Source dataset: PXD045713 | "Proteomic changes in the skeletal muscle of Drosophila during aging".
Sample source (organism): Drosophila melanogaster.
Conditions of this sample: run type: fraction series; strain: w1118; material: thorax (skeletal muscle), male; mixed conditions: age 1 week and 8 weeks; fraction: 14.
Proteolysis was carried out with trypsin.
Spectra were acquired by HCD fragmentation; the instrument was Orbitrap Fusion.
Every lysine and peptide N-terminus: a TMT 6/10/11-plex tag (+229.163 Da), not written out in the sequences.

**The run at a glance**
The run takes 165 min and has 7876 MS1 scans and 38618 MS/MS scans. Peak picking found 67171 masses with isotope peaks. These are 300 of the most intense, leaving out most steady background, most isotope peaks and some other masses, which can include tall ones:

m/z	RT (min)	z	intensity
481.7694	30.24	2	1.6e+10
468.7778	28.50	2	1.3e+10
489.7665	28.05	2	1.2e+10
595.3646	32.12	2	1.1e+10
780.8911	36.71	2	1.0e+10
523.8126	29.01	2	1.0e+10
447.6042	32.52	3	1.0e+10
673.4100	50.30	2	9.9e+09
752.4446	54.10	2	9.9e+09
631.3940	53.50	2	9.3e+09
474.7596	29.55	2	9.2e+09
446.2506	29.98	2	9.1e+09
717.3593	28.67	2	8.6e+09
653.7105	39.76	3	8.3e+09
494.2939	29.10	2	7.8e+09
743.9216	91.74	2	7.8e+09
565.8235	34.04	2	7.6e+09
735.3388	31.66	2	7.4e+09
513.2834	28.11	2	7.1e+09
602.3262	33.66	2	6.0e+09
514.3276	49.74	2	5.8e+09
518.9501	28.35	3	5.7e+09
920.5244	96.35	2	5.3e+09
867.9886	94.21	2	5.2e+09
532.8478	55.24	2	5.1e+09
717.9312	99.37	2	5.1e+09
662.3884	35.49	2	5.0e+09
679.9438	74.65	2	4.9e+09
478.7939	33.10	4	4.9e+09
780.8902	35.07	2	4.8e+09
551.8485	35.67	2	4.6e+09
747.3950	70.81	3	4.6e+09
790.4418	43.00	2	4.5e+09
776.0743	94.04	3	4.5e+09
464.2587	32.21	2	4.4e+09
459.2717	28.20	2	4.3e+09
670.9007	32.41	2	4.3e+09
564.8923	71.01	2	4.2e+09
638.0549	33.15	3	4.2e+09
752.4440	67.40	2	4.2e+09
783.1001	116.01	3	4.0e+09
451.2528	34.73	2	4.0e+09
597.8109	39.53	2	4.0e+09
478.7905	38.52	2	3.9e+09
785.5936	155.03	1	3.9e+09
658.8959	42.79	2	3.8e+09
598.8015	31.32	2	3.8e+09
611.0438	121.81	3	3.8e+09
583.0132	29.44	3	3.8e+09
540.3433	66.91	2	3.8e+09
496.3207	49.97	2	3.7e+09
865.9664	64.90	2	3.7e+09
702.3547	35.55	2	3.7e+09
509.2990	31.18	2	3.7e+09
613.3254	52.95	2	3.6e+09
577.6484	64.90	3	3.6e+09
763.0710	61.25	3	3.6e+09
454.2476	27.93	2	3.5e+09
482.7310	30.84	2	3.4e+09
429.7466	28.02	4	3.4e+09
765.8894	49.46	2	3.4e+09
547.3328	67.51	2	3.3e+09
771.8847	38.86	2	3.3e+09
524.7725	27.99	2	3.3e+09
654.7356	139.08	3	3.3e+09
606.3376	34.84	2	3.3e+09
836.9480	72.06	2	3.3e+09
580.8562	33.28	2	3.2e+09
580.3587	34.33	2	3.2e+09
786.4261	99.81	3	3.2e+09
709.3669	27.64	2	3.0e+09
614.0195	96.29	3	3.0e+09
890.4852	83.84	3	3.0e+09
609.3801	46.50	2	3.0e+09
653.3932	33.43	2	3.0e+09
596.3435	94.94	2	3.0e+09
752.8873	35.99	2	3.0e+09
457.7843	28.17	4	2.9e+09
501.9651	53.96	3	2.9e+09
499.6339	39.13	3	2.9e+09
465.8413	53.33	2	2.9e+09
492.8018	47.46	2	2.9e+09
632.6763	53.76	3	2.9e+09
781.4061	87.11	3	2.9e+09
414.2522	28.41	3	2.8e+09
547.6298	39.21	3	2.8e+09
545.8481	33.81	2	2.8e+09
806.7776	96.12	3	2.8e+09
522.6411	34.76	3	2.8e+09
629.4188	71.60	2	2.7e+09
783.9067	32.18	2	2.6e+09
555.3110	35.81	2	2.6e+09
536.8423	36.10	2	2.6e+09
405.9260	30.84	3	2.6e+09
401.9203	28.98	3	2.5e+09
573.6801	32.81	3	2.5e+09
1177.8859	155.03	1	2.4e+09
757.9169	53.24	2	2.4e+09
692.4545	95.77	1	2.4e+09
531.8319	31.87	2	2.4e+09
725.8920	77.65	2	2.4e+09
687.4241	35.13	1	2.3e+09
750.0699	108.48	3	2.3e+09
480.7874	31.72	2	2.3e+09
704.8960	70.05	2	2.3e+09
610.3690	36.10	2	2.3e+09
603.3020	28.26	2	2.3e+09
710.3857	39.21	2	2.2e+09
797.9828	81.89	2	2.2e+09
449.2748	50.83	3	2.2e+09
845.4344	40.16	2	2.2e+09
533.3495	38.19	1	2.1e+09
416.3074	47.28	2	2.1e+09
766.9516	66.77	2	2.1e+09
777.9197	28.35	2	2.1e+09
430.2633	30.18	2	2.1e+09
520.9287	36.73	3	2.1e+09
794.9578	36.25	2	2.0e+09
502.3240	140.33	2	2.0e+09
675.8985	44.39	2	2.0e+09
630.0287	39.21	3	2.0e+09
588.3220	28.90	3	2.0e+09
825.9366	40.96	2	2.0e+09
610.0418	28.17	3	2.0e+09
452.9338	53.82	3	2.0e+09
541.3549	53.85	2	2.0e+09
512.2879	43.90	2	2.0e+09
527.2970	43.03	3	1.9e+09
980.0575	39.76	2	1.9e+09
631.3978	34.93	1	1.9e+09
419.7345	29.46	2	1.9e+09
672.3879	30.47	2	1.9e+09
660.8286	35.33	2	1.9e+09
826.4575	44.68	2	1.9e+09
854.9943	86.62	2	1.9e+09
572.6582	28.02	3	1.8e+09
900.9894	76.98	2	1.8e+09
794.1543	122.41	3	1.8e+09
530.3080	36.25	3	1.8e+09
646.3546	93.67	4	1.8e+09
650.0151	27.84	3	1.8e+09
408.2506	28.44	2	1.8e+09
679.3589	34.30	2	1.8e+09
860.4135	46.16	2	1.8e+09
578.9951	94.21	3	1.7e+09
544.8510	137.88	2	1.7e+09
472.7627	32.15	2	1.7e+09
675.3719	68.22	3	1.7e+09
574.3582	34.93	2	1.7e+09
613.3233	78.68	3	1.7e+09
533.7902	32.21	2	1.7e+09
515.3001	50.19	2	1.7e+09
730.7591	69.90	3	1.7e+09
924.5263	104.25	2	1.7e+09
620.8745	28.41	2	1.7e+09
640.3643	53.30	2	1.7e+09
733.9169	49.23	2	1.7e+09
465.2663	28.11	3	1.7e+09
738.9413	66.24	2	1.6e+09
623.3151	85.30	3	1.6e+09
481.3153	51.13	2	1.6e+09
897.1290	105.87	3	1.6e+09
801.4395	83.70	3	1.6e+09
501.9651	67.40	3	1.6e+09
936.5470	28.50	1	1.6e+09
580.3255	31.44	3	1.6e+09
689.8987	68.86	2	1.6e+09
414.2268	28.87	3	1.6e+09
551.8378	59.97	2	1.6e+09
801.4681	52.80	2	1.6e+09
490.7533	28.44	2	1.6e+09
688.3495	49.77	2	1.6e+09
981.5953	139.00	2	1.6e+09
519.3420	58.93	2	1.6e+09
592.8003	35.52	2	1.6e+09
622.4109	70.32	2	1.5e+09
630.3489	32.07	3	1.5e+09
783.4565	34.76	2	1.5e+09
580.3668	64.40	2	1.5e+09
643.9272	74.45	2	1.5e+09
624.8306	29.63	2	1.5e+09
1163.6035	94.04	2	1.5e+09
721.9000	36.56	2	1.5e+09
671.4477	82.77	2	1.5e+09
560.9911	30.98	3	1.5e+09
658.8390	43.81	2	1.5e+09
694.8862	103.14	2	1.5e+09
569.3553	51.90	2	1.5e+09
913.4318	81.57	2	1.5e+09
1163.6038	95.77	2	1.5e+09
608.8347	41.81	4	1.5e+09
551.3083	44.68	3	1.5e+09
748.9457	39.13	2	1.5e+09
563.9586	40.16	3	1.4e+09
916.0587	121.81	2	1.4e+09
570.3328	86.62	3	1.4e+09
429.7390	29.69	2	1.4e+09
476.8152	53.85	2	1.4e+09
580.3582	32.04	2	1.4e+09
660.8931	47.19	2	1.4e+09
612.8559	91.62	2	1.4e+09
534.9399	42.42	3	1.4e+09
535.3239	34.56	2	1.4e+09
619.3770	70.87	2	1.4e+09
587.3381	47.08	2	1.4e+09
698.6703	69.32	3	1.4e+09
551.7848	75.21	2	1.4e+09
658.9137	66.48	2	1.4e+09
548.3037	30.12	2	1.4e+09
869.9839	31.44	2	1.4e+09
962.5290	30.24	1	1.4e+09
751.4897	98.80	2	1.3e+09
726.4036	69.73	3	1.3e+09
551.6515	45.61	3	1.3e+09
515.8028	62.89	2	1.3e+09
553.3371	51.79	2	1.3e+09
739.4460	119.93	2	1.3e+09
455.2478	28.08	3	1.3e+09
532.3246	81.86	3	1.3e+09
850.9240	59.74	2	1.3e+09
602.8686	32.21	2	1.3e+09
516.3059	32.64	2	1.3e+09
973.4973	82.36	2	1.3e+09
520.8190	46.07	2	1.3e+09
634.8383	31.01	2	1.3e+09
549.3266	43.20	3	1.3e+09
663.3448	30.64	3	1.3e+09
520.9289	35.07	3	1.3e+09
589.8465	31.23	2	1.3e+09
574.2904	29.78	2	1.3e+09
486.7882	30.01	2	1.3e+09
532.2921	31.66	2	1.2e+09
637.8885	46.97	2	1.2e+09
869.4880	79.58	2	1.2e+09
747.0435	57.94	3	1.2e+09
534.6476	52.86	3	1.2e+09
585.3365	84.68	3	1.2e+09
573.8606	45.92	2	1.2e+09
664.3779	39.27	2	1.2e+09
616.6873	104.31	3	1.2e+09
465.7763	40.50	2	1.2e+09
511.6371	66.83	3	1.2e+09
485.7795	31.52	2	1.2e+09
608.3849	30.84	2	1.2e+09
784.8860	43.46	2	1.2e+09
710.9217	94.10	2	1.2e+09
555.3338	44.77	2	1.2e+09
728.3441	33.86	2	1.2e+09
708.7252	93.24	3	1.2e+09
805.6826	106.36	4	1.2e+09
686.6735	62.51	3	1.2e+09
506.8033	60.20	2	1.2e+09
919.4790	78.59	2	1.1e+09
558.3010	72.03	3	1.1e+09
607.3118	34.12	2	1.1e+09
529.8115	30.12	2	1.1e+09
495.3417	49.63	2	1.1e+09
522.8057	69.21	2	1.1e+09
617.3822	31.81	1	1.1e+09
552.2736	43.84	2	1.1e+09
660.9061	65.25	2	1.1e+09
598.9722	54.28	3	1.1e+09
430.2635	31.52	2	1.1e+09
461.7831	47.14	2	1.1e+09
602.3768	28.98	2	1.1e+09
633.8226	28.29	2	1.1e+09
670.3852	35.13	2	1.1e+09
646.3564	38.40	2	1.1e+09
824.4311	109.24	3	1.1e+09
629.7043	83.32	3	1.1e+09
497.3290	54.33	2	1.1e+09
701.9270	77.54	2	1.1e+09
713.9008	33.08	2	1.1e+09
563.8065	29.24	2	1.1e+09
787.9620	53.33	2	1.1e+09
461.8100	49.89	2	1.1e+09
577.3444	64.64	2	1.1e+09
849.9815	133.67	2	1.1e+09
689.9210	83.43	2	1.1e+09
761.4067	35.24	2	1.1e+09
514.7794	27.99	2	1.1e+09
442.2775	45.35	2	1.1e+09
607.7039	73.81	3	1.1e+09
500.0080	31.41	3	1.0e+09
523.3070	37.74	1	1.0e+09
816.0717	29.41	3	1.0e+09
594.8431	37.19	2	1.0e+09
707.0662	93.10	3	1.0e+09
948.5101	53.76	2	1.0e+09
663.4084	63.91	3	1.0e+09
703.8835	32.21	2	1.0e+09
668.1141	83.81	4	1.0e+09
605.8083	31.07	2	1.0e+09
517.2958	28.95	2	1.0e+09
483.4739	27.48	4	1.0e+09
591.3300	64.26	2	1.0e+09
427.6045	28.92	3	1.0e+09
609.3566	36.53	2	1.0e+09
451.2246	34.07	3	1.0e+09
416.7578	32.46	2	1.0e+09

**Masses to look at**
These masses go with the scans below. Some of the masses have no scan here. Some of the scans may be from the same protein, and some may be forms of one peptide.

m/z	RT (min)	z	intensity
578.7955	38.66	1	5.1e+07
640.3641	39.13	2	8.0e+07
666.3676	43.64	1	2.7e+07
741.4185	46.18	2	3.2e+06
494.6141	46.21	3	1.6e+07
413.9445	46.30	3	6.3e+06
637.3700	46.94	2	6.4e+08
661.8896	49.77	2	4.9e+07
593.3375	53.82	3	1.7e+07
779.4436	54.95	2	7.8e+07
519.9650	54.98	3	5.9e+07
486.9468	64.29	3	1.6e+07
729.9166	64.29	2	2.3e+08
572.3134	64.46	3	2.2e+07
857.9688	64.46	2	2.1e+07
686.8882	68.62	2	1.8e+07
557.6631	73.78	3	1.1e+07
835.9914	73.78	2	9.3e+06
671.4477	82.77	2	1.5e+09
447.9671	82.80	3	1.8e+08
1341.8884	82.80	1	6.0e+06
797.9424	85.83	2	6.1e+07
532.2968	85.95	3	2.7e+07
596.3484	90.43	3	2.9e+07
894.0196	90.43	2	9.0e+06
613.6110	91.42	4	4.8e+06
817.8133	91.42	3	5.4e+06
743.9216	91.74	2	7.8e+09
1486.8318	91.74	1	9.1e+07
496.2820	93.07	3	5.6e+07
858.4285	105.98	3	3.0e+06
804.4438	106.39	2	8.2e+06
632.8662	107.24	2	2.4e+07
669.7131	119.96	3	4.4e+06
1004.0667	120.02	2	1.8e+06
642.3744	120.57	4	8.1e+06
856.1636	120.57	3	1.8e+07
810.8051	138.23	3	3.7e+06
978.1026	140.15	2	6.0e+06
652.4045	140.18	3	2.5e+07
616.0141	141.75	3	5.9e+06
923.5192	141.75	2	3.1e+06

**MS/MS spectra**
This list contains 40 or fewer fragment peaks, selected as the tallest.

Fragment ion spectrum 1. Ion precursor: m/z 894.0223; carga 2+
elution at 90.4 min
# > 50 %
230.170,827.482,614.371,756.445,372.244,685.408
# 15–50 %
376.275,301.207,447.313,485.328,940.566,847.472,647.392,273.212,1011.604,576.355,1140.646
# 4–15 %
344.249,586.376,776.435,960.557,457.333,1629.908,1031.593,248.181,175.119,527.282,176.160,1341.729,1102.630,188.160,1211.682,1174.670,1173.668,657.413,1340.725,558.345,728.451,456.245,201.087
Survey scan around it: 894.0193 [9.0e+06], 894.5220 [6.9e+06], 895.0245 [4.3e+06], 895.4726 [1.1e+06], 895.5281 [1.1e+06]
What each peak is:
internal EA	201.087
whole tag	230.170
a1	273.212
b1	301.207
a2	344.249
b2	372.244
y1	376.275
y2	447.313
a3	457.333
b3	485.328
y3-H2O	558.345
y3	576.355
a4	586.376
b4	614.371
y4	647.392
a5	657.413
b5	685.408
a6	728.451
b6	756.445
y5	776.435
b7	827.482
y6	847.472
b8	940.566
y7	960.557
b9	1011.604
y8	1031.593
y9	1102.630
b10	1140.646
y10	1173.668
y10 isotope	1174.670
b11	1211.682
b12	1340.725
b12 isotope	1341.729
Putative peptide: AALEAAAIAEAEAK
Estimated probability: 99%
Source protein: a variant or close relative of Tropomyosin-1, isoforms 33/34 (Tm1, P49455)

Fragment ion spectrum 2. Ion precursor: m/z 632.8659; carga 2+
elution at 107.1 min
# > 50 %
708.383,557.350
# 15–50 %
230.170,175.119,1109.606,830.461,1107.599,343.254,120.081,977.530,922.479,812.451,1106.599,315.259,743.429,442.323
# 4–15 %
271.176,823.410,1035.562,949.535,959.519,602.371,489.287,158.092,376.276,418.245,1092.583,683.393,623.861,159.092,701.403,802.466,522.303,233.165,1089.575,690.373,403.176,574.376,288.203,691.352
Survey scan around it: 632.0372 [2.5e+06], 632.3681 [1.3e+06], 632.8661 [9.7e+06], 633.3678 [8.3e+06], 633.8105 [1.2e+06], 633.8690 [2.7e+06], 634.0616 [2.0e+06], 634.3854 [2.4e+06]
What each peak is:
immonium F	120.081
y1-NH3	158.092
immonium W	159.092
y1	175.119
whole tag	230.170
y2-NH3	271.176
y2	288.203
a1	315.259
b1	343.254
y3-NH3	418.245
b2	442.323
y4	522.303
b3	557.350
p-H2O^2	623.861
y5-H2O	690.373
y5-NH3	691.352
y5	708.383
b4	743.429
a5	802.466
b5-H2O	812.451
y6	823.410
b5	830.461
y7	922.479
a6	949.535
b6-H2O	959.519
b6	977.530
Putative peptide: LVDWSFIR
Estimated probability: 99%
Source protein: FXNA-like protease (CG9416-PA, Q8MT48)

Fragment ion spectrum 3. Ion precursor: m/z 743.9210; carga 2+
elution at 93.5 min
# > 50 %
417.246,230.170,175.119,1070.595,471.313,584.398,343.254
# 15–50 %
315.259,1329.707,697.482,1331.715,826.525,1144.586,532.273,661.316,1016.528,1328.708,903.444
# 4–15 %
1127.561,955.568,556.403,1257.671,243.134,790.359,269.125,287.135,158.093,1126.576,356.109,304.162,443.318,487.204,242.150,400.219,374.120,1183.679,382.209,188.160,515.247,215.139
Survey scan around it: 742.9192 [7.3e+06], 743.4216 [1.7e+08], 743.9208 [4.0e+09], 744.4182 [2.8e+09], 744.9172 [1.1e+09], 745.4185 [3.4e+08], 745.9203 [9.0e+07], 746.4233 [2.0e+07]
What each peak is:
y1-NH3	158.093
y1	175.119
internal LE-CO	215.139
whole tag	230.170
internal QL	242.150
internal LE	243.134
y2-NH3	287.135
y2	304.162
a1	315.259
b1	343.254
internal EED-H2O	356.109
internal EED	374.120
y3-NH3	400.219
y3	417.246
a2	443.318
b2	471.313
internal LEED	487.204
y4-NH3	515.247
y4	532.273
a3	556.403
b3	584.398
y5	661.316
b4	697.482
y6	790.359
b5	826.525
y7	903.444
b6	955.568
y8	1016.528
b7	1070.595
y9-H2O	1126.576
y9-NH3	1127.561
y9	1144.586
b8	1183.679
Putative peptide: IQLLEEDLER
Estimated probability: 99%
Source protein: Tropomyosin-1, isoforms 33/34 (Tm1, P49455)

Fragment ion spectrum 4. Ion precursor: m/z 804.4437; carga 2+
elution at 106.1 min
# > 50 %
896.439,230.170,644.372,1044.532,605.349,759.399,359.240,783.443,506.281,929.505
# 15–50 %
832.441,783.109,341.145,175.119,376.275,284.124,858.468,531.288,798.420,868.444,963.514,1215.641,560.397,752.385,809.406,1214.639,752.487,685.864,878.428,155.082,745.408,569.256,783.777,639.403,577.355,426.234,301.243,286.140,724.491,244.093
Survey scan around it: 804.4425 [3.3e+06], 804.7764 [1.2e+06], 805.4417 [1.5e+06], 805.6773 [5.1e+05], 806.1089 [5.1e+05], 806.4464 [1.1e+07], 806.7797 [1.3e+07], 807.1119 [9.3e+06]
What each peak is:
y1	175.119
whole tag	230.170
b6	963.514
Putative peptide: TLAFWDIATGQR
Estimated probability: 50%
Source protein: U5 small nuclear ribonucleoprotein 40 kDa protein (Dmel\CG3436, Q9VPL0), if the peptide is right

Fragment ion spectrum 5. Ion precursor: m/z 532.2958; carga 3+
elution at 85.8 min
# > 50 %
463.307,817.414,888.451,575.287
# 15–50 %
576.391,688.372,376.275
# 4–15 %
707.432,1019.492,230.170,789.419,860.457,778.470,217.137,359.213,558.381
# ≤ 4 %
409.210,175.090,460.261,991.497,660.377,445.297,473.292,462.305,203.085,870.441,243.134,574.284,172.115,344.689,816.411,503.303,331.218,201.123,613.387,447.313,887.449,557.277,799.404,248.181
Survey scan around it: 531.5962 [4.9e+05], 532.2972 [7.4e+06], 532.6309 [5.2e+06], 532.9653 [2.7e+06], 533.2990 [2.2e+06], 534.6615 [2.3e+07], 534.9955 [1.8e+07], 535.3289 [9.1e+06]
What each peak is:
internal AM-CO	175.090
internal LS	201.123
internal AM	203.085
whole tag	230.170
internal LE	243.134
a1	331.218
b1	359.213
y1	376.275
y2-H2O	445.297
b2	460.261
y2	463.307
b3-H2O	557.277
y3-H2O	558.381
b3	575.287
y3	576.391
a4	660.377
b4	688.372
y4	707.432
y5	778.470
a5	789.419
b5-H2O	799.404
b5	817.414
a6	860.457
b6-H2O	870.441
b6	888.451
a7	991.497
b7	1019.492
Putative peptide: ETDLEAMLSK
Estimated probability: 99%
Source protein: Protein alan shepard (shep, Q8MSV2)

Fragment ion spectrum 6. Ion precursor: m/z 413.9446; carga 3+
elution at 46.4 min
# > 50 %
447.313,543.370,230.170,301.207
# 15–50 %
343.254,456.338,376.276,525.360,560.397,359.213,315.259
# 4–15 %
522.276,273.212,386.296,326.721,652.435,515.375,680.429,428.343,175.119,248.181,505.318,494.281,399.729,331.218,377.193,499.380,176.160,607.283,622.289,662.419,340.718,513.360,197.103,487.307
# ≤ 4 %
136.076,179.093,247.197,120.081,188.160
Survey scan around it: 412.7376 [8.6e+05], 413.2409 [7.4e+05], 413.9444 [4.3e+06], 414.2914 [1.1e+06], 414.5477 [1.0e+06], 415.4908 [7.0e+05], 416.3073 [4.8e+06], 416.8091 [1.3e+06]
What each peak is:
whole tag	230.170
a1	315.259
b4^2	340.718
b1	343.254
y1	376.276
a2	428.343
y2	447.313
b2	456.338
y3-NH3	543.370
y3	560.397
a4	652.435
b4-H2O	662.419
b4	680.429
Putative peptide: LLHSLAK
Estimated probability: 60%
Competing matches: LLSHLAK (15%)
Source protein: Lethal (3) 80Fj, isoform A (l(3)80Fj, Q7PLL6), if the peptide is right

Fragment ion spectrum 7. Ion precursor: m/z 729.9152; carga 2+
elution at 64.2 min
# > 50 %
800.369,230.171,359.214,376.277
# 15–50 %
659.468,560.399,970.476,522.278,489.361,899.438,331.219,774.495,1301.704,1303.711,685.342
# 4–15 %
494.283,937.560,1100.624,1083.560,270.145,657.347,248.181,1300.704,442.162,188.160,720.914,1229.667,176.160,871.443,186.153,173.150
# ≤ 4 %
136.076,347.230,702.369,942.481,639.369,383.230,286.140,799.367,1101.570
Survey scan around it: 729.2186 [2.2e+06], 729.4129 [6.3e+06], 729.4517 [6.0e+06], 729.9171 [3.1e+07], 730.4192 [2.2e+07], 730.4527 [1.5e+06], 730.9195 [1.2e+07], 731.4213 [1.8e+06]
What each peak is:
immonium Y	136.076
whole tag	230.171
internal DVA	286.140
a1	331.219
b1	359.214
y1	376.277
internal YYD	442.162
y2	489.361
a2	494.283
b2	522.278
y3	560.399
a3	657.347
y4	659.468
b3	685.342
p-H2O^2	720.914
y5	774.495
b4	800.369
a5	871.443
b5	899.438
y6	937.560
a6	942.481
b6	970.476
b7	1083.560
y7	1100.624
Putative peptide: EYYDVALK
Estimated probability: 99%
Source protein: Inositol-1-monophosphatase (CG17029, Q8MQN7)

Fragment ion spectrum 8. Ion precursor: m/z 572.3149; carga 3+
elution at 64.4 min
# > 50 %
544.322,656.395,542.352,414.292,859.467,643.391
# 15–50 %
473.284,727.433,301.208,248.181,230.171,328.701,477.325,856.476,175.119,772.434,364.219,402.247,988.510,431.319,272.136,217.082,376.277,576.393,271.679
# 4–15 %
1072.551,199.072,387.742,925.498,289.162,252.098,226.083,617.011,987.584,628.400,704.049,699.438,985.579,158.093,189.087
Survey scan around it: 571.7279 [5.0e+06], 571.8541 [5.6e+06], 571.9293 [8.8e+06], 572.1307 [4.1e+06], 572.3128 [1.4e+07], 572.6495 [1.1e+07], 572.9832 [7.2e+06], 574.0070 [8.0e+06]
What each peak is:
y1-NH3	158.093
y1	175.119
internal ES-CO	189.087
internal ES-H2O	199.072
internal ES	217.082
whole tag	230.171
y2-NH3	272.136
y2	289.162
b1	301.208
y3	402.247
b2	414.292
y4	473.284
b3	542.352
y5	544.322
a4	628.400
y6	643.391
b4	656.395
a5	699.438
b5	727.433
y7	772.434
b6	856.476
y8	859.467
b7-H2O	925.498
y9	988.510
b8	1072.551
Putative peptide: ALQNAESEVAALNR
Estimated probability: 99%
Source protein: Tropomyosin-1, isoforms 33/34 (Tm1, P49455)

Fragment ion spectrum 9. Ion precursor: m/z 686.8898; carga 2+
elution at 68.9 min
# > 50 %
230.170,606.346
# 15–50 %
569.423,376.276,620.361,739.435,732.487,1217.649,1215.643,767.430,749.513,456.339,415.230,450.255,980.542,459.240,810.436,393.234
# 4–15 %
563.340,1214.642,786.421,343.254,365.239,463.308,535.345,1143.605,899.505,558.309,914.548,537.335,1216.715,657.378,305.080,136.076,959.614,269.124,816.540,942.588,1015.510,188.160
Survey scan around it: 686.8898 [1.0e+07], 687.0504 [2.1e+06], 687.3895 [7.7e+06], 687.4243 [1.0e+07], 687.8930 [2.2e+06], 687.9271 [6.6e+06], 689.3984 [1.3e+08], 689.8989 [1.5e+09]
What each peak is:
immonium Y	136.076
whole tag	230.170
a1	365.239
b1	393.234
y5	606.346
b3	620.361
a4	739.435
b4	767.430
Putative peptide: YINFRGFAR
Estimated probability: 45%
Source protein: IP10924p (CG1638, Q4V4C3), if the peptide is right

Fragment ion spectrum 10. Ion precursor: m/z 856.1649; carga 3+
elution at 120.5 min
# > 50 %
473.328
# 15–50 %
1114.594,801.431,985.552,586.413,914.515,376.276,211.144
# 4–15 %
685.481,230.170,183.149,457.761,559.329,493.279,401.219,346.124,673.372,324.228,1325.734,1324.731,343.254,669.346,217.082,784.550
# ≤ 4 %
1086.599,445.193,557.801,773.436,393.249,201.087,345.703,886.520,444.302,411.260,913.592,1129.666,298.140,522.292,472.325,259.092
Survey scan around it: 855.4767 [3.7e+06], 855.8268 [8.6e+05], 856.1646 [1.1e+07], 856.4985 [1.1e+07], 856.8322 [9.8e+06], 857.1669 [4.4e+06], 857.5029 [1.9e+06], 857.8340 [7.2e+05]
What each peak is:
internal PL-CO	183.149
internal AE	201.087
internal PL	211.144
internal TD	217.082
whole tag	230.170
internal EE	259.092
internal AEP	298.140
internal PLI	324.228
b1	343.254
internal SEE	346.124
y1	376.276
internal PLIS	411.260
b2	444.302
internal SEEV	445.193
y2	473.328
b3	559.329
y3	586.413
internal PLISEE	669.346
b4	673.372
y4	685.481
a5	773.436
y5	784.550
b5	801.431
a6	886.520
y6	913.592
b6	914.515
b7	985.552
a8	1086.599
b8	1114.594
y8	1129.666
b10	1324.731
b10 isotope	1325.734
Putative peptide: ITDNQLAEPLISEEVVLPK
Estimated probability: 99%
Source protein: Protein lap4 (scrib, Q7KRY7)

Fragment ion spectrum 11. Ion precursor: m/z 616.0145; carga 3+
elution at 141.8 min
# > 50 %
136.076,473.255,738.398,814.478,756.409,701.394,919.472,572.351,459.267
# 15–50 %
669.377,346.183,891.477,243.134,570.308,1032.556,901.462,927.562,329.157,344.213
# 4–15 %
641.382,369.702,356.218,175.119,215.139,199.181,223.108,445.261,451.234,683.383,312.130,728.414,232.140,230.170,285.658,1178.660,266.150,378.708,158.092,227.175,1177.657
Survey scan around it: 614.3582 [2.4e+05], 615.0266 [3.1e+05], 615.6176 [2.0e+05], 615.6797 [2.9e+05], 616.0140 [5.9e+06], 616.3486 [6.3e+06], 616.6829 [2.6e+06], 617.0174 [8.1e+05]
What each peak is:
immonium Y	136.076
y1-NH3	158.092
y1	175.119
internal IL-CO	199.181
internal LE-CO	215.139
internal IL	227.175
whole tag	230.170
y2	232.140
internal LE	243.134
y3-NH3	329.157
b1	344.213
y3	346.183
internal ILE	356.218
a2	445.261
y4	459.267
b2	473.255
b3	570.308
y5	572.351
a4	641.382
b4	669.377
y6-H2O	683.383
y6	701.394
a5	728.414
b5-H2O	738.398
b5	756.409
y7	814.478
a6	891.477
b6-H2O	901.462
b6	919.472
y8	927.562
b7	1032.556
y10	1177.657
y10 isotope	1178.660
Putative peptide: NEPVSYILELINGR
Estimated probability: 99%
Source protein: Protein crumbs (crb, P10040)

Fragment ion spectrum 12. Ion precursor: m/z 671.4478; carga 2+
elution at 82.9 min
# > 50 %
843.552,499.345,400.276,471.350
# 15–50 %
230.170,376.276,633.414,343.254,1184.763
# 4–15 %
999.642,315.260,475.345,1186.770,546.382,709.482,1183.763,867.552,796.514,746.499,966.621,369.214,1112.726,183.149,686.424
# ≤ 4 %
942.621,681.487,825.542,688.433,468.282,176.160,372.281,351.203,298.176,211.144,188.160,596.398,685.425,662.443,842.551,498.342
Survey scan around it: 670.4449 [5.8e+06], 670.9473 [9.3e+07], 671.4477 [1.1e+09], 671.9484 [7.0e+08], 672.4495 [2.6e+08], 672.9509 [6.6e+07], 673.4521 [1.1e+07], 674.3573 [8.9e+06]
What each peak is:
internal PI-CO	183.149
internal PI	211.144
whole tag	230.170
internal PIS	298.176
a1	315.260
b1	343.254
internal PISA	369.214
a2	372.281
y1	376.276
b2	400.276
internal PISAV	468.282
a3	471.350
y2	475.345
b3	499.345
y3	546.382
b4	596.398
y4	633.414
p-H2O^2	662.443
a5	681.487
b5	709.482
y5	746.499
b6	796.514
y6-H2O	825.542
y6	843.552
b7	867.552
y7	942.621
b8	966.621
y8	999.642
Putative peptide: LGVPISAVK
Estimated probability: 99%
Source protein: Malate dehydrogenase (Mdh1, Q8MQS7)

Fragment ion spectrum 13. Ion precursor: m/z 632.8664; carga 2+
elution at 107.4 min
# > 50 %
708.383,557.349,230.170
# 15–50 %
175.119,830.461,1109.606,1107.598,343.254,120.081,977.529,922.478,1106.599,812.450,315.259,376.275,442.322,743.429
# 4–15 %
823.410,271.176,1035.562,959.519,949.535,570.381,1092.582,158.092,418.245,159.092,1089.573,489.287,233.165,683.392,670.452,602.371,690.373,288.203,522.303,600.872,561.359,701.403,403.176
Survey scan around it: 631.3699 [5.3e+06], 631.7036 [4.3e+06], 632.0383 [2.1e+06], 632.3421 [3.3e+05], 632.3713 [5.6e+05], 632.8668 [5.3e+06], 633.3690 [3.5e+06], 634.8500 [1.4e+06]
Same precursor as scan 2 and at about the same time. Recurring here: scan 2's b5, b6, y1, y2, y4, y5, y6 and y7.
What each peak is:
immonium F	120.081
y1-NH3	158.092
immonium W	159.092
y1	175.119
whole tag	230.170
y2-NH3	271.176
y2	288.203
a1	315.259
b1	343.254
y3-NH3	418.245
b2	442.322
y4	522.303
b3	557.349
y5-H2O	690.373
y5	708.383
b4	743.429
b5-H2O	812.450
y6	823.410
b5	830.461
y7	922.478
a6	949.535
b6-H2O	959.519
b6	977.529
Putative peptide: LVDWSFIR
Estimated probability: 99%
Source protein: FXNA-like protease (CG9416-PA, Q8MT48)

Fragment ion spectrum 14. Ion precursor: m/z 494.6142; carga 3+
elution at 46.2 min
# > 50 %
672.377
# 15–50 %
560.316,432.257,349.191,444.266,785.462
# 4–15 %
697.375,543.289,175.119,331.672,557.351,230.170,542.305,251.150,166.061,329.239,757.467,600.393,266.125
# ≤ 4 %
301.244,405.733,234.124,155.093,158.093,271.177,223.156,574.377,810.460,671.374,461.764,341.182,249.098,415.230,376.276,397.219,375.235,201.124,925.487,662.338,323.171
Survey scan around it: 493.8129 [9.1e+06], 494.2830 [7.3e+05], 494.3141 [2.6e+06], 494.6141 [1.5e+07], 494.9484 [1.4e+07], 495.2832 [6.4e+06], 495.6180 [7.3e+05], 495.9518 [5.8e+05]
What each peak is:
y1-NH3	158.093
y1	175.119
internal SI	201.124
internal IH-CO	223.156
whole tag	230.170
internal IH	251.150
internal HQ	266.125
y2-NH3	271.177
a1	301.244
b1	329.239
y6^2	349.191
y3	375.235
y7-NH3^2	397.219
y7^2	405.733
y4-NH3	415.230
y4	432.257
b2	444.266
b6^2	461.764
y5-H2O	542.305
y5-NH3	543.289
b3	557.351
y5	560.316
b4	672.377
y6	697.375
a5	757.467
b5	785.462
y7	810.460
y8	925.487
Putative peptide: VDLDIHQGSIR
Estimated probability: 99%
Source protein: Transporter (Dmel\CG43066, A0A0B4K7V4)

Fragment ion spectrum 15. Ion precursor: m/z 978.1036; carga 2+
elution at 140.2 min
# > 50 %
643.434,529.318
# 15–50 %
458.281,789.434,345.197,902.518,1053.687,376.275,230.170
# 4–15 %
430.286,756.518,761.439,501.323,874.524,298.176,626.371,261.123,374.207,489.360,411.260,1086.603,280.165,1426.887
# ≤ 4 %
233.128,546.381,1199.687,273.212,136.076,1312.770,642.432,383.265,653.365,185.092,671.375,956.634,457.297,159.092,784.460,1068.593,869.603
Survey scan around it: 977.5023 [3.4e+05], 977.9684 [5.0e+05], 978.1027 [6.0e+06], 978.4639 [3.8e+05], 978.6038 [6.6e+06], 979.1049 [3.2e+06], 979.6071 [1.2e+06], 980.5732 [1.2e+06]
What each peak is:
immonium Y	136.076
internal PS	185.092
whole tag	230.170
internal PY-CO	233.128
internal PY	261.123
internal LPS-H2O	280.165
internal LPS	298.176
b1	345.197
internal PYL	374.207
y1	376.275
internal LPSI	411.260
a2	430.286
b2	458.281
y2	489.360
a3	501.323
b3	529.318
y3	546.381
b4	626.371
y4	643.434
internal PYLPSI	671.375
y5	756.518
a5	761.439
b5	789.434
y6	869.603
a6	874.524
b6	902.518
y7	956.634
y8	1053.687
b8-H2O	1068.593
b8	1086.603
b9	1199.687
b10	1312.770
y11	1426.887
Putative peptide: DLAPYLPSIIPGLK
Estimated probability: 99%
Source protein: Lethal (3) 80Fj, isoform A (l(3)80Fj, Q7PLL6)

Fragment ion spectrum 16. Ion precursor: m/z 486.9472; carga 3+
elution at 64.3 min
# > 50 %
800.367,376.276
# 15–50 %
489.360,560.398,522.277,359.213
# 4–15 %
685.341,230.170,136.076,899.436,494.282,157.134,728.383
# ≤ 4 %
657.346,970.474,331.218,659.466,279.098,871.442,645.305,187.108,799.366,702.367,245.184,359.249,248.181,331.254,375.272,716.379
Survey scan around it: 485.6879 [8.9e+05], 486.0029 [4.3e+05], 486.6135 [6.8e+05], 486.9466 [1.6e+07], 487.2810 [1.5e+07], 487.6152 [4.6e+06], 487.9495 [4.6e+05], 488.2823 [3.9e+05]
Same neutral mass as scan 7, in a different charge state and at about the same time. Recurring here: scan 7's b3, b4, b5, b6, y1, y2, y3 and y4.
What each peak is:
immonium Y	136.076
whole tag	230.170
y2^2	245.184
internal YD	279.098
a1	331.218
b1	359.213
y1-NH3	359.249
y1	376.276
y2	489.360
a2	494.282
b2	522.277
y3	560.398
a3	657.346
y4	659.466
b3	685.341
b4	800.367
a5	871.442
b5	899.436
b6	970.474
Putative peptide: EYYDVALK
Estimated probability: 99%
Source protein: Inositol-1-monophosphatase (CG17029, Q8MQN7)

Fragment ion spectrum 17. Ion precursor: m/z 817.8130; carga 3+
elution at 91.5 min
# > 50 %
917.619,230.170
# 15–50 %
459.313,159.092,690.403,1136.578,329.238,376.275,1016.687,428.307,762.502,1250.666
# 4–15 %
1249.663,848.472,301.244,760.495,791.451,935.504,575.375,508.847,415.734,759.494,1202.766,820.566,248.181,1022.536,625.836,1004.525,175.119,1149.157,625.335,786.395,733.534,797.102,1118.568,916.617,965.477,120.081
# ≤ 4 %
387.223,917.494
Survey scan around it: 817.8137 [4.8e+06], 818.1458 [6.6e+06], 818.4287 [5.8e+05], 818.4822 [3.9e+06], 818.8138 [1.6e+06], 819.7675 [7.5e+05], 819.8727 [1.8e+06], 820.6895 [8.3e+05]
What each peak is:
immonium F	120.081
immonium W	159.092
whole tag	230.170
a1	301.244
b1	329.238
y1	376.275
b2	428.307
y4^2	459.313
y5^2	508.847
b3	575.375
b4	690.403
y2	733.534
b5	791.451
y3	820.566
b6	848.472
b7-H2O	917.494
y4	917.619
b7	935.504
b8-H2O	1004.525
y5	1016.687
b8	1022.536
b9-H2O	1118.568
b9	1136.578
y6	1202.766
b10	1249.663
b10 isotope	1250.666
Putative peptide: VVFDTGSSNLWVPSKK
Estimated probability: 99%
Source protein: Cathepsin D (cathD, Q7K485)

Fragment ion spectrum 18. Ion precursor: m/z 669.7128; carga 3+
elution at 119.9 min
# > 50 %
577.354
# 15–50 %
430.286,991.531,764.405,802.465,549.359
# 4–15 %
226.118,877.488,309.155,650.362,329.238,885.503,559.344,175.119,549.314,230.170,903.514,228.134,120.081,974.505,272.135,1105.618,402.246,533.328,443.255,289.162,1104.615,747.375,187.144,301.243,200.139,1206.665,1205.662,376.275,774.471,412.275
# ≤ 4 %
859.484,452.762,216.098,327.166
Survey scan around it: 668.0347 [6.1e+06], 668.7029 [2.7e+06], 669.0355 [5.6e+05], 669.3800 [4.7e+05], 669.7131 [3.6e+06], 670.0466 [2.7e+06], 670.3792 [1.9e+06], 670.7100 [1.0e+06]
What each peak is:
immonium F	120.081
y1	175.119
internal LN-CO	200.139
internal NT	216.098
internal PQ	226.118
internal LN	228.134
whole tag	230.170
y2-NH3	272.135
y2	289.162
a1	301.243
internal PQT-H2O	309.155
internal PQT	327.166
b1	329.238
y3	402.246
b2-H2O	412.275
b2	430.286
y4	549.314
a3	549.359
b3-H2O	559.344
b3	577.354
y5	650.362
y6-NH3	747.375
y6	764.405
a5	774.471
b5	802.465
y7-H2O	859.484
y7	877.488
b6-H2O	885.503
b6	903.514
y8-NH3	974.505
y8	991.531
y9	1104.615
y9 isotope	1105.618
y10	1205.662
y10 isotope	1206.665
Putative peptide: VTFPQTLNLNTFINR
Estimated probability: 99%
Source protein: Ubiquitin carboxyl-terminal hydrolase 47 (Usp47, Q24574)

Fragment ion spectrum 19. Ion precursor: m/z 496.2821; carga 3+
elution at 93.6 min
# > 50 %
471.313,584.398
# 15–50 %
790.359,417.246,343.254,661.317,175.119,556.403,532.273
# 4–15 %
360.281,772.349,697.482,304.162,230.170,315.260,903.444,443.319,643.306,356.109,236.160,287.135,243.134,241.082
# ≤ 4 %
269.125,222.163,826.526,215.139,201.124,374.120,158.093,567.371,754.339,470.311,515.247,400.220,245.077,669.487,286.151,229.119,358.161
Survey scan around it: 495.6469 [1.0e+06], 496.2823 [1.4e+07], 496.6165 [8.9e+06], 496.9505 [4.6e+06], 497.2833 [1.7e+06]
The same neutral mass as scan 3, at another charge and at about the same time. Recurring here: scan 3's b5, y1, y2, y3, y4, y5, y6 and y7.
What each peak is:
y1-NH3	158.093
y1	175.119
internal DL-CO	201.124
internal LE-CO	215.139
internal DL	229.119
whole tag	230.170
internal LE	243.134
internal ED	245.077
y2-H2O	286.151
y2-NH3	287.135
y2	304.162
a1	315.260
b1	343.254
internal EED-H2O	356.109
internal EDL	358.161
internal EED	374.120
y3-NH3	400.220
y3	417.246
a2	443.319
b2	471.313
y4-NH3	515.247
y4	532.273
a3	556.403
b3-NH3	567.371
b3	584.398
y5-H2O	643.306
y5	661.317
a4	669.487
b4	697.482
y6-H2O	772.349
y6	790.359
b5	826.526
y7	903.444
Putative peptide: IQLLEEDLER
Estimated probability: 99%
Source protein: Tropomyosin-1, isoforms 33/34 (Tm1, P49455)

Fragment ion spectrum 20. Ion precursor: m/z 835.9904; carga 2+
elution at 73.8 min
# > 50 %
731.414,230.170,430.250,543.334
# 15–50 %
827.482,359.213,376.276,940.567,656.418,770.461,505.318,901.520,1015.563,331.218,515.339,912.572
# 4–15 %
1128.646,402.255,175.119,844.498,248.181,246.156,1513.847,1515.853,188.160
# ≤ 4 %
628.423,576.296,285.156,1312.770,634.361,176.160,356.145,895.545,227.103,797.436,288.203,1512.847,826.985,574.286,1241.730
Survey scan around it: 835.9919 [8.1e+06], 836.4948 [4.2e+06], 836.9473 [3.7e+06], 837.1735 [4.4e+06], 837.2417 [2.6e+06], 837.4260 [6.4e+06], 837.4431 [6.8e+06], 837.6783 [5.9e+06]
What each peak is:
internal PE	227.103
whole tag	230.170
internal LNG	285.156
a1	331.218
internal PEE	356.145
b1	359.213
y1	376.276
a2	402.255
b2	430.250
y2	505.318
a3	515.339
b3	543.334
a4	628.423
y3	634.361
b4	656.418
y4	731.414
b5	770.461
p-H2O^2	826.985
b6	827.482
y5	844.498
y6	901.520
a7	912.572
b7	940.567
y7	1015.563
y8	1128.646
y9	1241.730
y10	1312.770
Putative peptide: EAILNGLPEEK
Estimated probability: 99%
Source protein: Lethal (3) 80Fj, isoform A (l(3)80Fj, Q7PLL6)

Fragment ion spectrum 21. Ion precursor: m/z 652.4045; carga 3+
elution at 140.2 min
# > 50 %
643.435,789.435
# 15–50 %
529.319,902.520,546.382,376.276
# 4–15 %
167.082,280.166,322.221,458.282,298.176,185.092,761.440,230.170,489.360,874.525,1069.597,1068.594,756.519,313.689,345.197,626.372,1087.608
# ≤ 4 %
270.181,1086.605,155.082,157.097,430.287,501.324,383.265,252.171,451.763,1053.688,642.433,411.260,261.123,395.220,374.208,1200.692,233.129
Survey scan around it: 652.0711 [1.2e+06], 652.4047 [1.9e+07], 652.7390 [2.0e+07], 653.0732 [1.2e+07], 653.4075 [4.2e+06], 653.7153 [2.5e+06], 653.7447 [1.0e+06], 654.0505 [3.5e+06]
Same neutral mass as scan 15, in a different charge state and at about the same time. Recurring here: scan 15's b6, b8, y1, y2, y3, y4, y5 and y8.
What each peak is:
internal PG	155.082
internal PS-CO	157.097
internal PS-H2O	167.082
internal PS	185.092
whole tag	230.170
internal PY-CO	233.129
internal PY	261.123
internal LPS-H2O	280.166
internal LPS	298.176
y4^2	322.221
b1	345.197
internal PYL	374.208
y1	376.276
internal LPSI	411.260
a2	430.287
b2	458.282
y2	489.360
a3	501.324
b3	529.319
y3	546.382
b4	626.372
y4	643.435
y5	756.519
a5	761.440
b5	789.435
a6	874.525
b6	902.520
y8	1053.688
b8-H2O	1068.594
b8-H2O isotope	1069.597
b8	1086.605
b8 isotope	1087.608
Putative peptide: DLAPYLPSIIPGLK
Estimated probability: 99%
Source protein: Lethal (3) 80Fj, isoform A (l(3)80Fj, Q7PLL6)

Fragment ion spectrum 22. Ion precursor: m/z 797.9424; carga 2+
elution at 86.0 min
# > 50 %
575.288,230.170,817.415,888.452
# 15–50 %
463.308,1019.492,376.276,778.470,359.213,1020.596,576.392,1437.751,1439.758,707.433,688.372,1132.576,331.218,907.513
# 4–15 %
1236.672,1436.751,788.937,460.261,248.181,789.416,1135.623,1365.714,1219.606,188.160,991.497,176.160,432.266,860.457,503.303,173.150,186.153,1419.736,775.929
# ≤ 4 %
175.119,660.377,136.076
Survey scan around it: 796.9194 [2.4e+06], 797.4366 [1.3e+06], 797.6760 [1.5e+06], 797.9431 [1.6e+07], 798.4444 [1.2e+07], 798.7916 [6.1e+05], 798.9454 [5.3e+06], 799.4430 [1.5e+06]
The same neutral mass as scan 5, at another charge and at about the same time. Shared peaks include scan 5's b5, b6, b7, y1, y2, y3, y4 and y5.
What each peak is:
whole tag	230.170
a1	331.218
b1	359.213
y1	376.276
a2	432.266
b2	460.261
y2	463.308
b3	575.288
y3	576.392
a4	660.377
b4	688.372
y4	707.433
y5	778.470
p-H2O^2	788.937
a5	789.416
b5	817.415
a6	860.457
b6	888.452
y6	907.513
a7	991.497
b7	1019.492
y7	1020.596
b8	1132.576
y8	1135.623
b9	1219.606
y9	1236.672
Putative peptide: ETDLEAMLSK
Estimated probability: 99%
Source protein: Protein alan shepard (shep, Q8MSV2)

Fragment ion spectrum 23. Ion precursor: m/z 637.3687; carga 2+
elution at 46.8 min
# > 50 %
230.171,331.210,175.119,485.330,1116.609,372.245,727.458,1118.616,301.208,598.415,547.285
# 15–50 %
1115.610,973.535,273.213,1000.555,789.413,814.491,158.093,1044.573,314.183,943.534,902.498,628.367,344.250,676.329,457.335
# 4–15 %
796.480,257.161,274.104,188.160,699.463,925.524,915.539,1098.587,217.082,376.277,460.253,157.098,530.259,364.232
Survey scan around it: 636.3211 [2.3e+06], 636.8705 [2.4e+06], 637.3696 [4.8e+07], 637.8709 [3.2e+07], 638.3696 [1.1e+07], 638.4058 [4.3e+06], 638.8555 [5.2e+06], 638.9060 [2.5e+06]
What each peak is:
internal GV	157.098
y1-NH3	158.093
y1	175.119
internal ES	217.082
whole tag	230.171
y2-NH3	257.161
a1	273.213
internal SEG	274.104
b1	301.208
y3-NH3	314.183
y3	331.210
a2	344.250
b2	372.245
a3	457.335
y4	460.253
b3	485.330
y5-NH3	530.259
y5	547.285
b4	598.415
p-H2O^2	628.367
y6	676.329
a5	699.463
b5	727.458
y7	789.413
b6-H2O	796.480
b6	814.491
y8	902.498
a7	915.539
b7-H2O	925.524
b7	943.534
y9	973.535
b8	1000.555
Putative peptide: AAILESEGVR
Estimated probability: 99%
Source protein: SD03319p (Stoml2, Q8T3K9)

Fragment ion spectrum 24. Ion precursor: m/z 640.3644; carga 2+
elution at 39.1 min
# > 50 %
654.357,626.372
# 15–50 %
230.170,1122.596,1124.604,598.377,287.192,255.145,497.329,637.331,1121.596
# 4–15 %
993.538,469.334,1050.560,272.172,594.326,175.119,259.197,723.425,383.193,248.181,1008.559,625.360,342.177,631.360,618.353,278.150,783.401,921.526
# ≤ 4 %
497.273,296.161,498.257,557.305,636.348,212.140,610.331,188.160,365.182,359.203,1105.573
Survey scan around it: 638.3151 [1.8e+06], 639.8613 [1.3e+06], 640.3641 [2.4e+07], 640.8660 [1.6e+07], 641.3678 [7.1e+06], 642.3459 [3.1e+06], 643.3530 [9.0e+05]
What each peak is:
y1	175.119
whole tag	230.170
y2-NH3	255.145
a1	259.197
y2	272.172
internal PPT-H2O	278.150
b1	287.192
internal PPT	296.161
y3-NH3	342.177
y3	359.203
internal PPTS	383.193
a3	469.334
y9^2	497.273
b3	497.329
y5	557.305
a4	598.377
b4	626.372
p-H2O^2	631.360
y6-H2O	636.348
y6-NH3	637.331
y6	654.357
b5	723.425
y7	783.401
b7	921.526
y9	993.538
b8	1008.559
Putative peptide: GPLEPPTSPR
Estimated probability: 99%
Source protein: Protein lap4 (scrib, Q7KRY7)

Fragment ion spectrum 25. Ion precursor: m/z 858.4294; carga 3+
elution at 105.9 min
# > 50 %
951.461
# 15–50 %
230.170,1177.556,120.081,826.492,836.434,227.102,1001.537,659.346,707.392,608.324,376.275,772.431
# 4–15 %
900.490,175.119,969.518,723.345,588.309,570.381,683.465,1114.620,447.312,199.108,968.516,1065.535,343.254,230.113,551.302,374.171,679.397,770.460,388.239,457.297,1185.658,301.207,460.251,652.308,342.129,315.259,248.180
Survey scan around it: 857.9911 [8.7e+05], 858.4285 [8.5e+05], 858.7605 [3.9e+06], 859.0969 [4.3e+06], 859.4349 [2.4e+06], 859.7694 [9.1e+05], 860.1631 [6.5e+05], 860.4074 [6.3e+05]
What each peak is:
immonium F	120.081
y1	175.119
internal PE-CO	199.108
internal PE	227.102
internal TQ	230.113
whole tag	230.170
b1	301.207
internal EDP	342.129
internal PEF	374.171
b2	388.239
y4-CH4SO	460.251
b3	551.302
y5-CH4SO	588.309
b4	608.324
y5	652.308
y6-CH4SO	659.346
a5	679.397
b5	707.392
y6	723.345
y7-CH4SO	772.431
b6	836.434
y8-CH4SO	900.490
b7	951.461
y9-CH4SO	1001.537
y9	1065.535
y10-CH4SO	1114.620
b9	1177.556
y11-CH4SO	1185.658
Putative peptide: ASYGVEDPEFAITQLAQTTM(+15.99)R
Estimated probability: 99%
Source protein: SD03319p (Stoml2, Q8T3K9)

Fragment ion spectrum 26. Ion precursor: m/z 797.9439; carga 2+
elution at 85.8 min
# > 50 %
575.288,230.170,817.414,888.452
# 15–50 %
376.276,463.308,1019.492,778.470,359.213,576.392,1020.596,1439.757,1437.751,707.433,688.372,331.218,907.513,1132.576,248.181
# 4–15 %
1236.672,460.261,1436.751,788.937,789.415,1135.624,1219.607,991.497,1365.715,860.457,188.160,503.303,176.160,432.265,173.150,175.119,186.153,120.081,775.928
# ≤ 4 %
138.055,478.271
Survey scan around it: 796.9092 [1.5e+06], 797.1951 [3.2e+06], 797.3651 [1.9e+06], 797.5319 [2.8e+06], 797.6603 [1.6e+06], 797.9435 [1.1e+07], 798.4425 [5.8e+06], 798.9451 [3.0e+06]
Same precursor as scan 22 and at about the same time. Recurring here: scan 22's y2, y3, y4, y5, y6, y7, y8 and y9.
What each peak is:
whole tag	230.170
a1	331.218
b1	359.213
y1	376.276
a2	432.265
b2	460.261
y2	463.308
b3	575.288
y3	576.392
b4	688.372
y4	707.433
y5	778.470
p-H2O^2	788.937
a5	789.415
b5	817.414
a6	860.457
b6	888.452
y6	907.513
a7	991.497
b7	1019.492
y7	1020.596
b8	1132.576
y8	1135.624
b9	1219.607
y9	1236.672
Putative peptide: ETDLEAMLSK
Estimated probability: 99%
Source protein: Protein alan shepard (shep, Q8MSV2)

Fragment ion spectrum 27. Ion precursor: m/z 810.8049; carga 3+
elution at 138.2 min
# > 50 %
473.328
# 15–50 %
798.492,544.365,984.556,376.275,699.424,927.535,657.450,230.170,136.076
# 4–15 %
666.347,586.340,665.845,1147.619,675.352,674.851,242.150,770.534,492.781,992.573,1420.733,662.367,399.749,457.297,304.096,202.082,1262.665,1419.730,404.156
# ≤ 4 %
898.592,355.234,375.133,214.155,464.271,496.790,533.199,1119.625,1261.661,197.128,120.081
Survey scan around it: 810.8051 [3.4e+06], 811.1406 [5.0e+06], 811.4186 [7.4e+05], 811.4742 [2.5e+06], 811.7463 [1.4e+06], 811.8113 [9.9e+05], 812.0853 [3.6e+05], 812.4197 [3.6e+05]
What each peak is:
immonium Y	136.076
internal NS	202.082
internal IQ-CO	214.155
whole tag	230.170
internal IQ	242.150
internal IQL	355.234
y1	376.275
b2	457.297
y2	473.328
y3	544.365
b3	586.340
y4	657.450
b4	699.424
y5	770.534
b5	798.492
y6	898.592
b6	927.535
b7	984.556
a8	1119.625
b8	1147.619
b9	1261.661
b9 isotope	1262.665
b11	1419.730
b11 isotope	1420.733
Putative peptide: VQELVEGYNSAIQLLAPK
Estimated probability: 99%
Source protein: Peroxisomal ATPase PEX6 (Pex6, A1Z8D1)

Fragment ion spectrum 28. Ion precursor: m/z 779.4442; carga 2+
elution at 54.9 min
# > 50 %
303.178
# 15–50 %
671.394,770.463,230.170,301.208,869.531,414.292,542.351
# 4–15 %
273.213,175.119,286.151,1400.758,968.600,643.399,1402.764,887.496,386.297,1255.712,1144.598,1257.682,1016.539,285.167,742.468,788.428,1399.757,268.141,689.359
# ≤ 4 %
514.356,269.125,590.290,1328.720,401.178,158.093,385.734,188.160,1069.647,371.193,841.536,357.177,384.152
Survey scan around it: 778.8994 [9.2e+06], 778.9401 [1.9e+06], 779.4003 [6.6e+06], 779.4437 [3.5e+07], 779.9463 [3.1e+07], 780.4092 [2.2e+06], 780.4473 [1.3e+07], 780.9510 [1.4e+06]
What each peak is:
y1-NH3	158.093
y1	175.119
whole tag	230.170
a1	273.213
y2-H2O	285.167
y2-NH3	286.151
b1	301.208
y2	303.178
internal QEV	357.177
internal LQE	371.193
a2	386.297
y3-NH3	401.178
b2	414.292
a3	514.356
b3	542.351
y5	590.290
a4	643.399
b4	671.394
y6	689.359
a5	742.468
b5	770.463
y7	788.428
a6	841.536
b6	869.531
y8	887.496
b7	968.600
y9	1016.539
b8	1069.647
y10	1144.598
b10	1255.712
y11	1257.682
Putative peptide: ALQEVVVTADQR
Estimated probability: 99%
Source protein: GH01576p (msk, Q86NK4)

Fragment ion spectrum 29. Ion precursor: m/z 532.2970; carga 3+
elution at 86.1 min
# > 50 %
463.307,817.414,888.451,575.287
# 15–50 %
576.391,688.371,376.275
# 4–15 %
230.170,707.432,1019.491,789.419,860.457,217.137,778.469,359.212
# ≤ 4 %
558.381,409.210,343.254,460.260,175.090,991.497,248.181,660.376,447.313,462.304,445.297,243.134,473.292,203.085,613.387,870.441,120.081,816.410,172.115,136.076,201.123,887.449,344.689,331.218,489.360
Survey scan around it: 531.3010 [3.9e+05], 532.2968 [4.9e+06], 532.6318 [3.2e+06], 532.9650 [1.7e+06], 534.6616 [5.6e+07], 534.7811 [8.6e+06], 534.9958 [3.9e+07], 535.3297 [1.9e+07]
The same neutral mass as scan 22, at another charge and at about the same time. Shared peaks include that scan's b5, b6, b7, y1, y2, y3, y4 and y5.
What each peak is:
internal AM-CO	175.090
internal LS	201.123
internal AM	203.085
whole tag	230.170
internal LE	243.134
a1	331.218
b1	359.212
y1	376.275
y2-H2O	445.297
b2	460.260
y2	463.307
y3-H2O	558.381
b3	575.287
y3	576.391
a4	660.376
b4	688.371
y4	707.432
y5	778.469
a5	789.419
b5	817.414
a6	860.457
b6-H2O	870.441
b6	888.451
a7	991.497
b7	1019.491
Putative peptide: ETDLEAMLSK
Estimated probability: 99%
Source protein: Protein alan shepard (shep, Q8MSV2)

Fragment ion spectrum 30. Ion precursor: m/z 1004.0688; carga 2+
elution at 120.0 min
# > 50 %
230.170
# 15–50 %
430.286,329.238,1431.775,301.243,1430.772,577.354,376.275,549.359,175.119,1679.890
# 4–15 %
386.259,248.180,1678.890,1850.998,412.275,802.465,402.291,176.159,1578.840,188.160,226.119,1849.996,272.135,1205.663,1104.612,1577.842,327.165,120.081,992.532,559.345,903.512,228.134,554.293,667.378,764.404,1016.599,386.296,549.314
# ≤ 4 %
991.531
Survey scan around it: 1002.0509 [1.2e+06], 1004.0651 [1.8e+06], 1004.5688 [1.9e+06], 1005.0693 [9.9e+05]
The same neutral mass as scan 18, in a different charge state and at about the same time. Recurring here: scan 18's b5, b6, y1, y4, y6, y8, y9 and y10.
What each peak is:
immonium F	120.081
y1	175.119
internal PQ	226.119
internal LN	228.134
whole tag	230.170
y2-NH3	272.135
a1	301.243
internal PQT	327.165
b1	329.238
a2	402.291
b2-H2O	412.275
b2	430.286
y4	549.314
a3	549.359
internal PQTLN	554.293
b3-H2O	559.345
b3	577.354
internal PQTLNL	667.378
y6	764.404
b5	802.465
b6	903.512
y8	991.531
b7	1016.599
y9	1104.612
y10	1205.663
y12	1430.772
y12 isotope	1431.775
y13	1577.842
y13 isotope	1578.840
y14	1678.890
y14 isotope	1679.890
Putative peptide: VTFPQTLNLNTFINR
Estimated probability: 99%
Source protein: Ubiquitin carboxyl-terminal hydrolase 47 (Usp47, Q24574)

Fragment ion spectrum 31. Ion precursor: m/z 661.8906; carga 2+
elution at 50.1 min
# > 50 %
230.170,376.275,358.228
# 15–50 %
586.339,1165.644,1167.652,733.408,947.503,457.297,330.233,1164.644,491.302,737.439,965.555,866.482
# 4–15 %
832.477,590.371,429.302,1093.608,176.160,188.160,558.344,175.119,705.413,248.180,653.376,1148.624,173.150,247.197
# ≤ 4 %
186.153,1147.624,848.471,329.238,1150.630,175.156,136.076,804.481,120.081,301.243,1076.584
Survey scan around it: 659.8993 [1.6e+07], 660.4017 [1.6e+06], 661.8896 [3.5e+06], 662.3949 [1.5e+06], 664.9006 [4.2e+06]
What each peak is:
immonium F	120.081
whole tag	230.170
a1	330.233
b1	358.228
y1	376.275
a2	429.302
b2	457.297
y2	491.302
a3	558.344
b3	586.339
y3	590.371
p-NH3^2	653.376
a4	705.413
b4	733.408
y4	737.439
a5	804.481
b5	832.477
y5-H2O	848.471
y5	866.482
b6	947.503
y6	965.555
Putative peptide: QVEFVDK
Estimated probability: 99%
Source protein: Protein lap4 (scrib, Q7KRY7)

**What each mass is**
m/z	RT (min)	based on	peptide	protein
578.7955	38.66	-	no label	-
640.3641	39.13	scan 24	GPLEPPTSPR	scrib
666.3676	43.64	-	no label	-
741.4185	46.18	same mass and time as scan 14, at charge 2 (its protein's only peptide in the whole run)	VDLDIHQGSIR	Transporter (A0A0B4K7V4) (rests on one peptide)
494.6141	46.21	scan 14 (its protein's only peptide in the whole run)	VDLDIHQGSIR	Transporter (A0A0B4K7V4) (rests on one peptide)
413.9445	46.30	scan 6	LLHSLAK (uncertain)	l(3)80Fj, if the peptide is right
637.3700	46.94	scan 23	AAILESEGVR	Stoml2
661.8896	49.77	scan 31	QVEFVDK	scrib
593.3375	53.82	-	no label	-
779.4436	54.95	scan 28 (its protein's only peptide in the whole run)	ALQEVVVTADQR	msk (rests on one peptide)
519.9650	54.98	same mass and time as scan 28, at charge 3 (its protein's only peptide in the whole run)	ALQEVVVTADQR	msk (rests on one peptide)
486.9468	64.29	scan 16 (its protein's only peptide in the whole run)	EYYDVALK	Inositol-1-monophosphatase (Q8MQN7) (rests on one peptide)
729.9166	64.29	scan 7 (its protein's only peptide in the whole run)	EYYDVALK	Inositol-1-monophosphatase (Q8MQN7) (rests on one peptide)
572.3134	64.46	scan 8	ALQNAESEVAALNR	Tm1
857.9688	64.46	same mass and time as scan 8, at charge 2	ALQNAESEVAALNR	Tm1
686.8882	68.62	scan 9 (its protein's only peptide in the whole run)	YINFRGFAR (only a guess)	IP10924p (Q4V4C3), if the peptide is right (rests on one peptide)
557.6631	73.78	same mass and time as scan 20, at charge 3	EAILNGLPEEK	l(3)80Fj
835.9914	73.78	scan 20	EAILNGLPEEK	l(3)80Fj
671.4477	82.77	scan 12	LGVPISAVK	Mdh1
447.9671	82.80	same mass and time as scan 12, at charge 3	LGVPISAVK	Mdh1
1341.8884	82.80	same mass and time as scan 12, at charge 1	LGVPISAVK	Mdh1
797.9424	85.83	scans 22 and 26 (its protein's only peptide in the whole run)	ETDLEAMLSK	shep (rests on one peptide)
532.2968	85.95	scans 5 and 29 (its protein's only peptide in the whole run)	ETDLEAMLSK	shep (rests on one peptide)
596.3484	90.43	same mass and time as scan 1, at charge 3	AALEAAAIAEAEAK	a variant or close relative of Tm1
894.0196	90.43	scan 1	AALEAAAIAEAEAK	a variant or close relative of Tm1
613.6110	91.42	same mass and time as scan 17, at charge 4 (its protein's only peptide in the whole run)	VVFDTGSSNLWVPSKK	cathD (rests on one peptide)
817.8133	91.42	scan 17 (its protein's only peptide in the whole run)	VVFDTGSSNLWVPSKK	cathD (rests on one peptide)
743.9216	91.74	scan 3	IQLLEEDLER	Tm1
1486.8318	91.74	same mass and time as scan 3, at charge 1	IQLLEEDLER	Tm1
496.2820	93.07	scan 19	IQLLEEDLER	Tm1
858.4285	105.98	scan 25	ASYGVEDPEFAITQLAQTTM(+15.99)R	Stoml2
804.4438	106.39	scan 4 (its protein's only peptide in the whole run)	TLAFWDIATGQR (uncertain)	U5 small nuclear ribonucleoprotein 40 kDa protein (Q9VPL0), if the peptide is right (rests on one peptide)
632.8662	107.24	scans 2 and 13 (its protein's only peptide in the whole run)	LVDWSFIR	FXNA-like protease (Q8MT48) (rests on one peptide)
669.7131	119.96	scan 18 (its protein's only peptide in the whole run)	VTFPQTLNLNTFINR	Usp47 (rests on one peptide)
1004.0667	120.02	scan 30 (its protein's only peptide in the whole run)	VTFPQTLNLNTFINR	Usp47 (rests on one peptide)
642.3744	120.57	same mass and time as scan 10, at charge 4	ITDNQLAEPLISEEVVLPK	scrib
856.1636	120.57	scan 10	ITDNQLAEPLISEEVVLPK	scrib
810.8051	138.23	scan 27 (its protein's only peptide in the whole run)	VQELVEGYNSAIQLLAPK	Pex6 (rests on one peptide)
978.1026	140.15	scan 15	DLAPYLPSIIPGLK	l(3)80Fj
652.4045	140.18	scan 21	DLAPYLPSIIPGLK	l(3)80Fj
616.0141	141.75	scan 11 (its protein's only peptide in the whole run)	NEPVSYILELINGR	crb (rests on one peptide)
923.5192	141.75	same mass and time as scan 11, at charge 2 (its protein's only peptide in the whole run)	NEPVSYILELINGR	crb (rests on one peptide)

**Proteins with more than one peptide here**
- Scans 1, 3, 8 and 19: 3 peptides of Tropomyosin-1, isoforms 33/34 (Tm1, P49455) or of its close relatives.
- Scans 10, 24 and 31: 3 peptides of Protein lap4 (scrib, Q7KRY7). These scans cover residues 14-20, 1021-1030 and 1226-1244 of its 1851 residues.
- Scans 15, 20 and 21: 2 peptides of Lethal (3) 80Fj, isoform A (l(3)80Fj, Q7PLL6). These scans cover residues 1608-1621 and 2229-2239 of its 2630 residues. Scan 6 may belong here too.
- Scans 23 and 25: 2 peptides of SD03319p (Stoml2, Q8T3K9). These scans cover residues 123-143 and 210-219 of its 369 residues.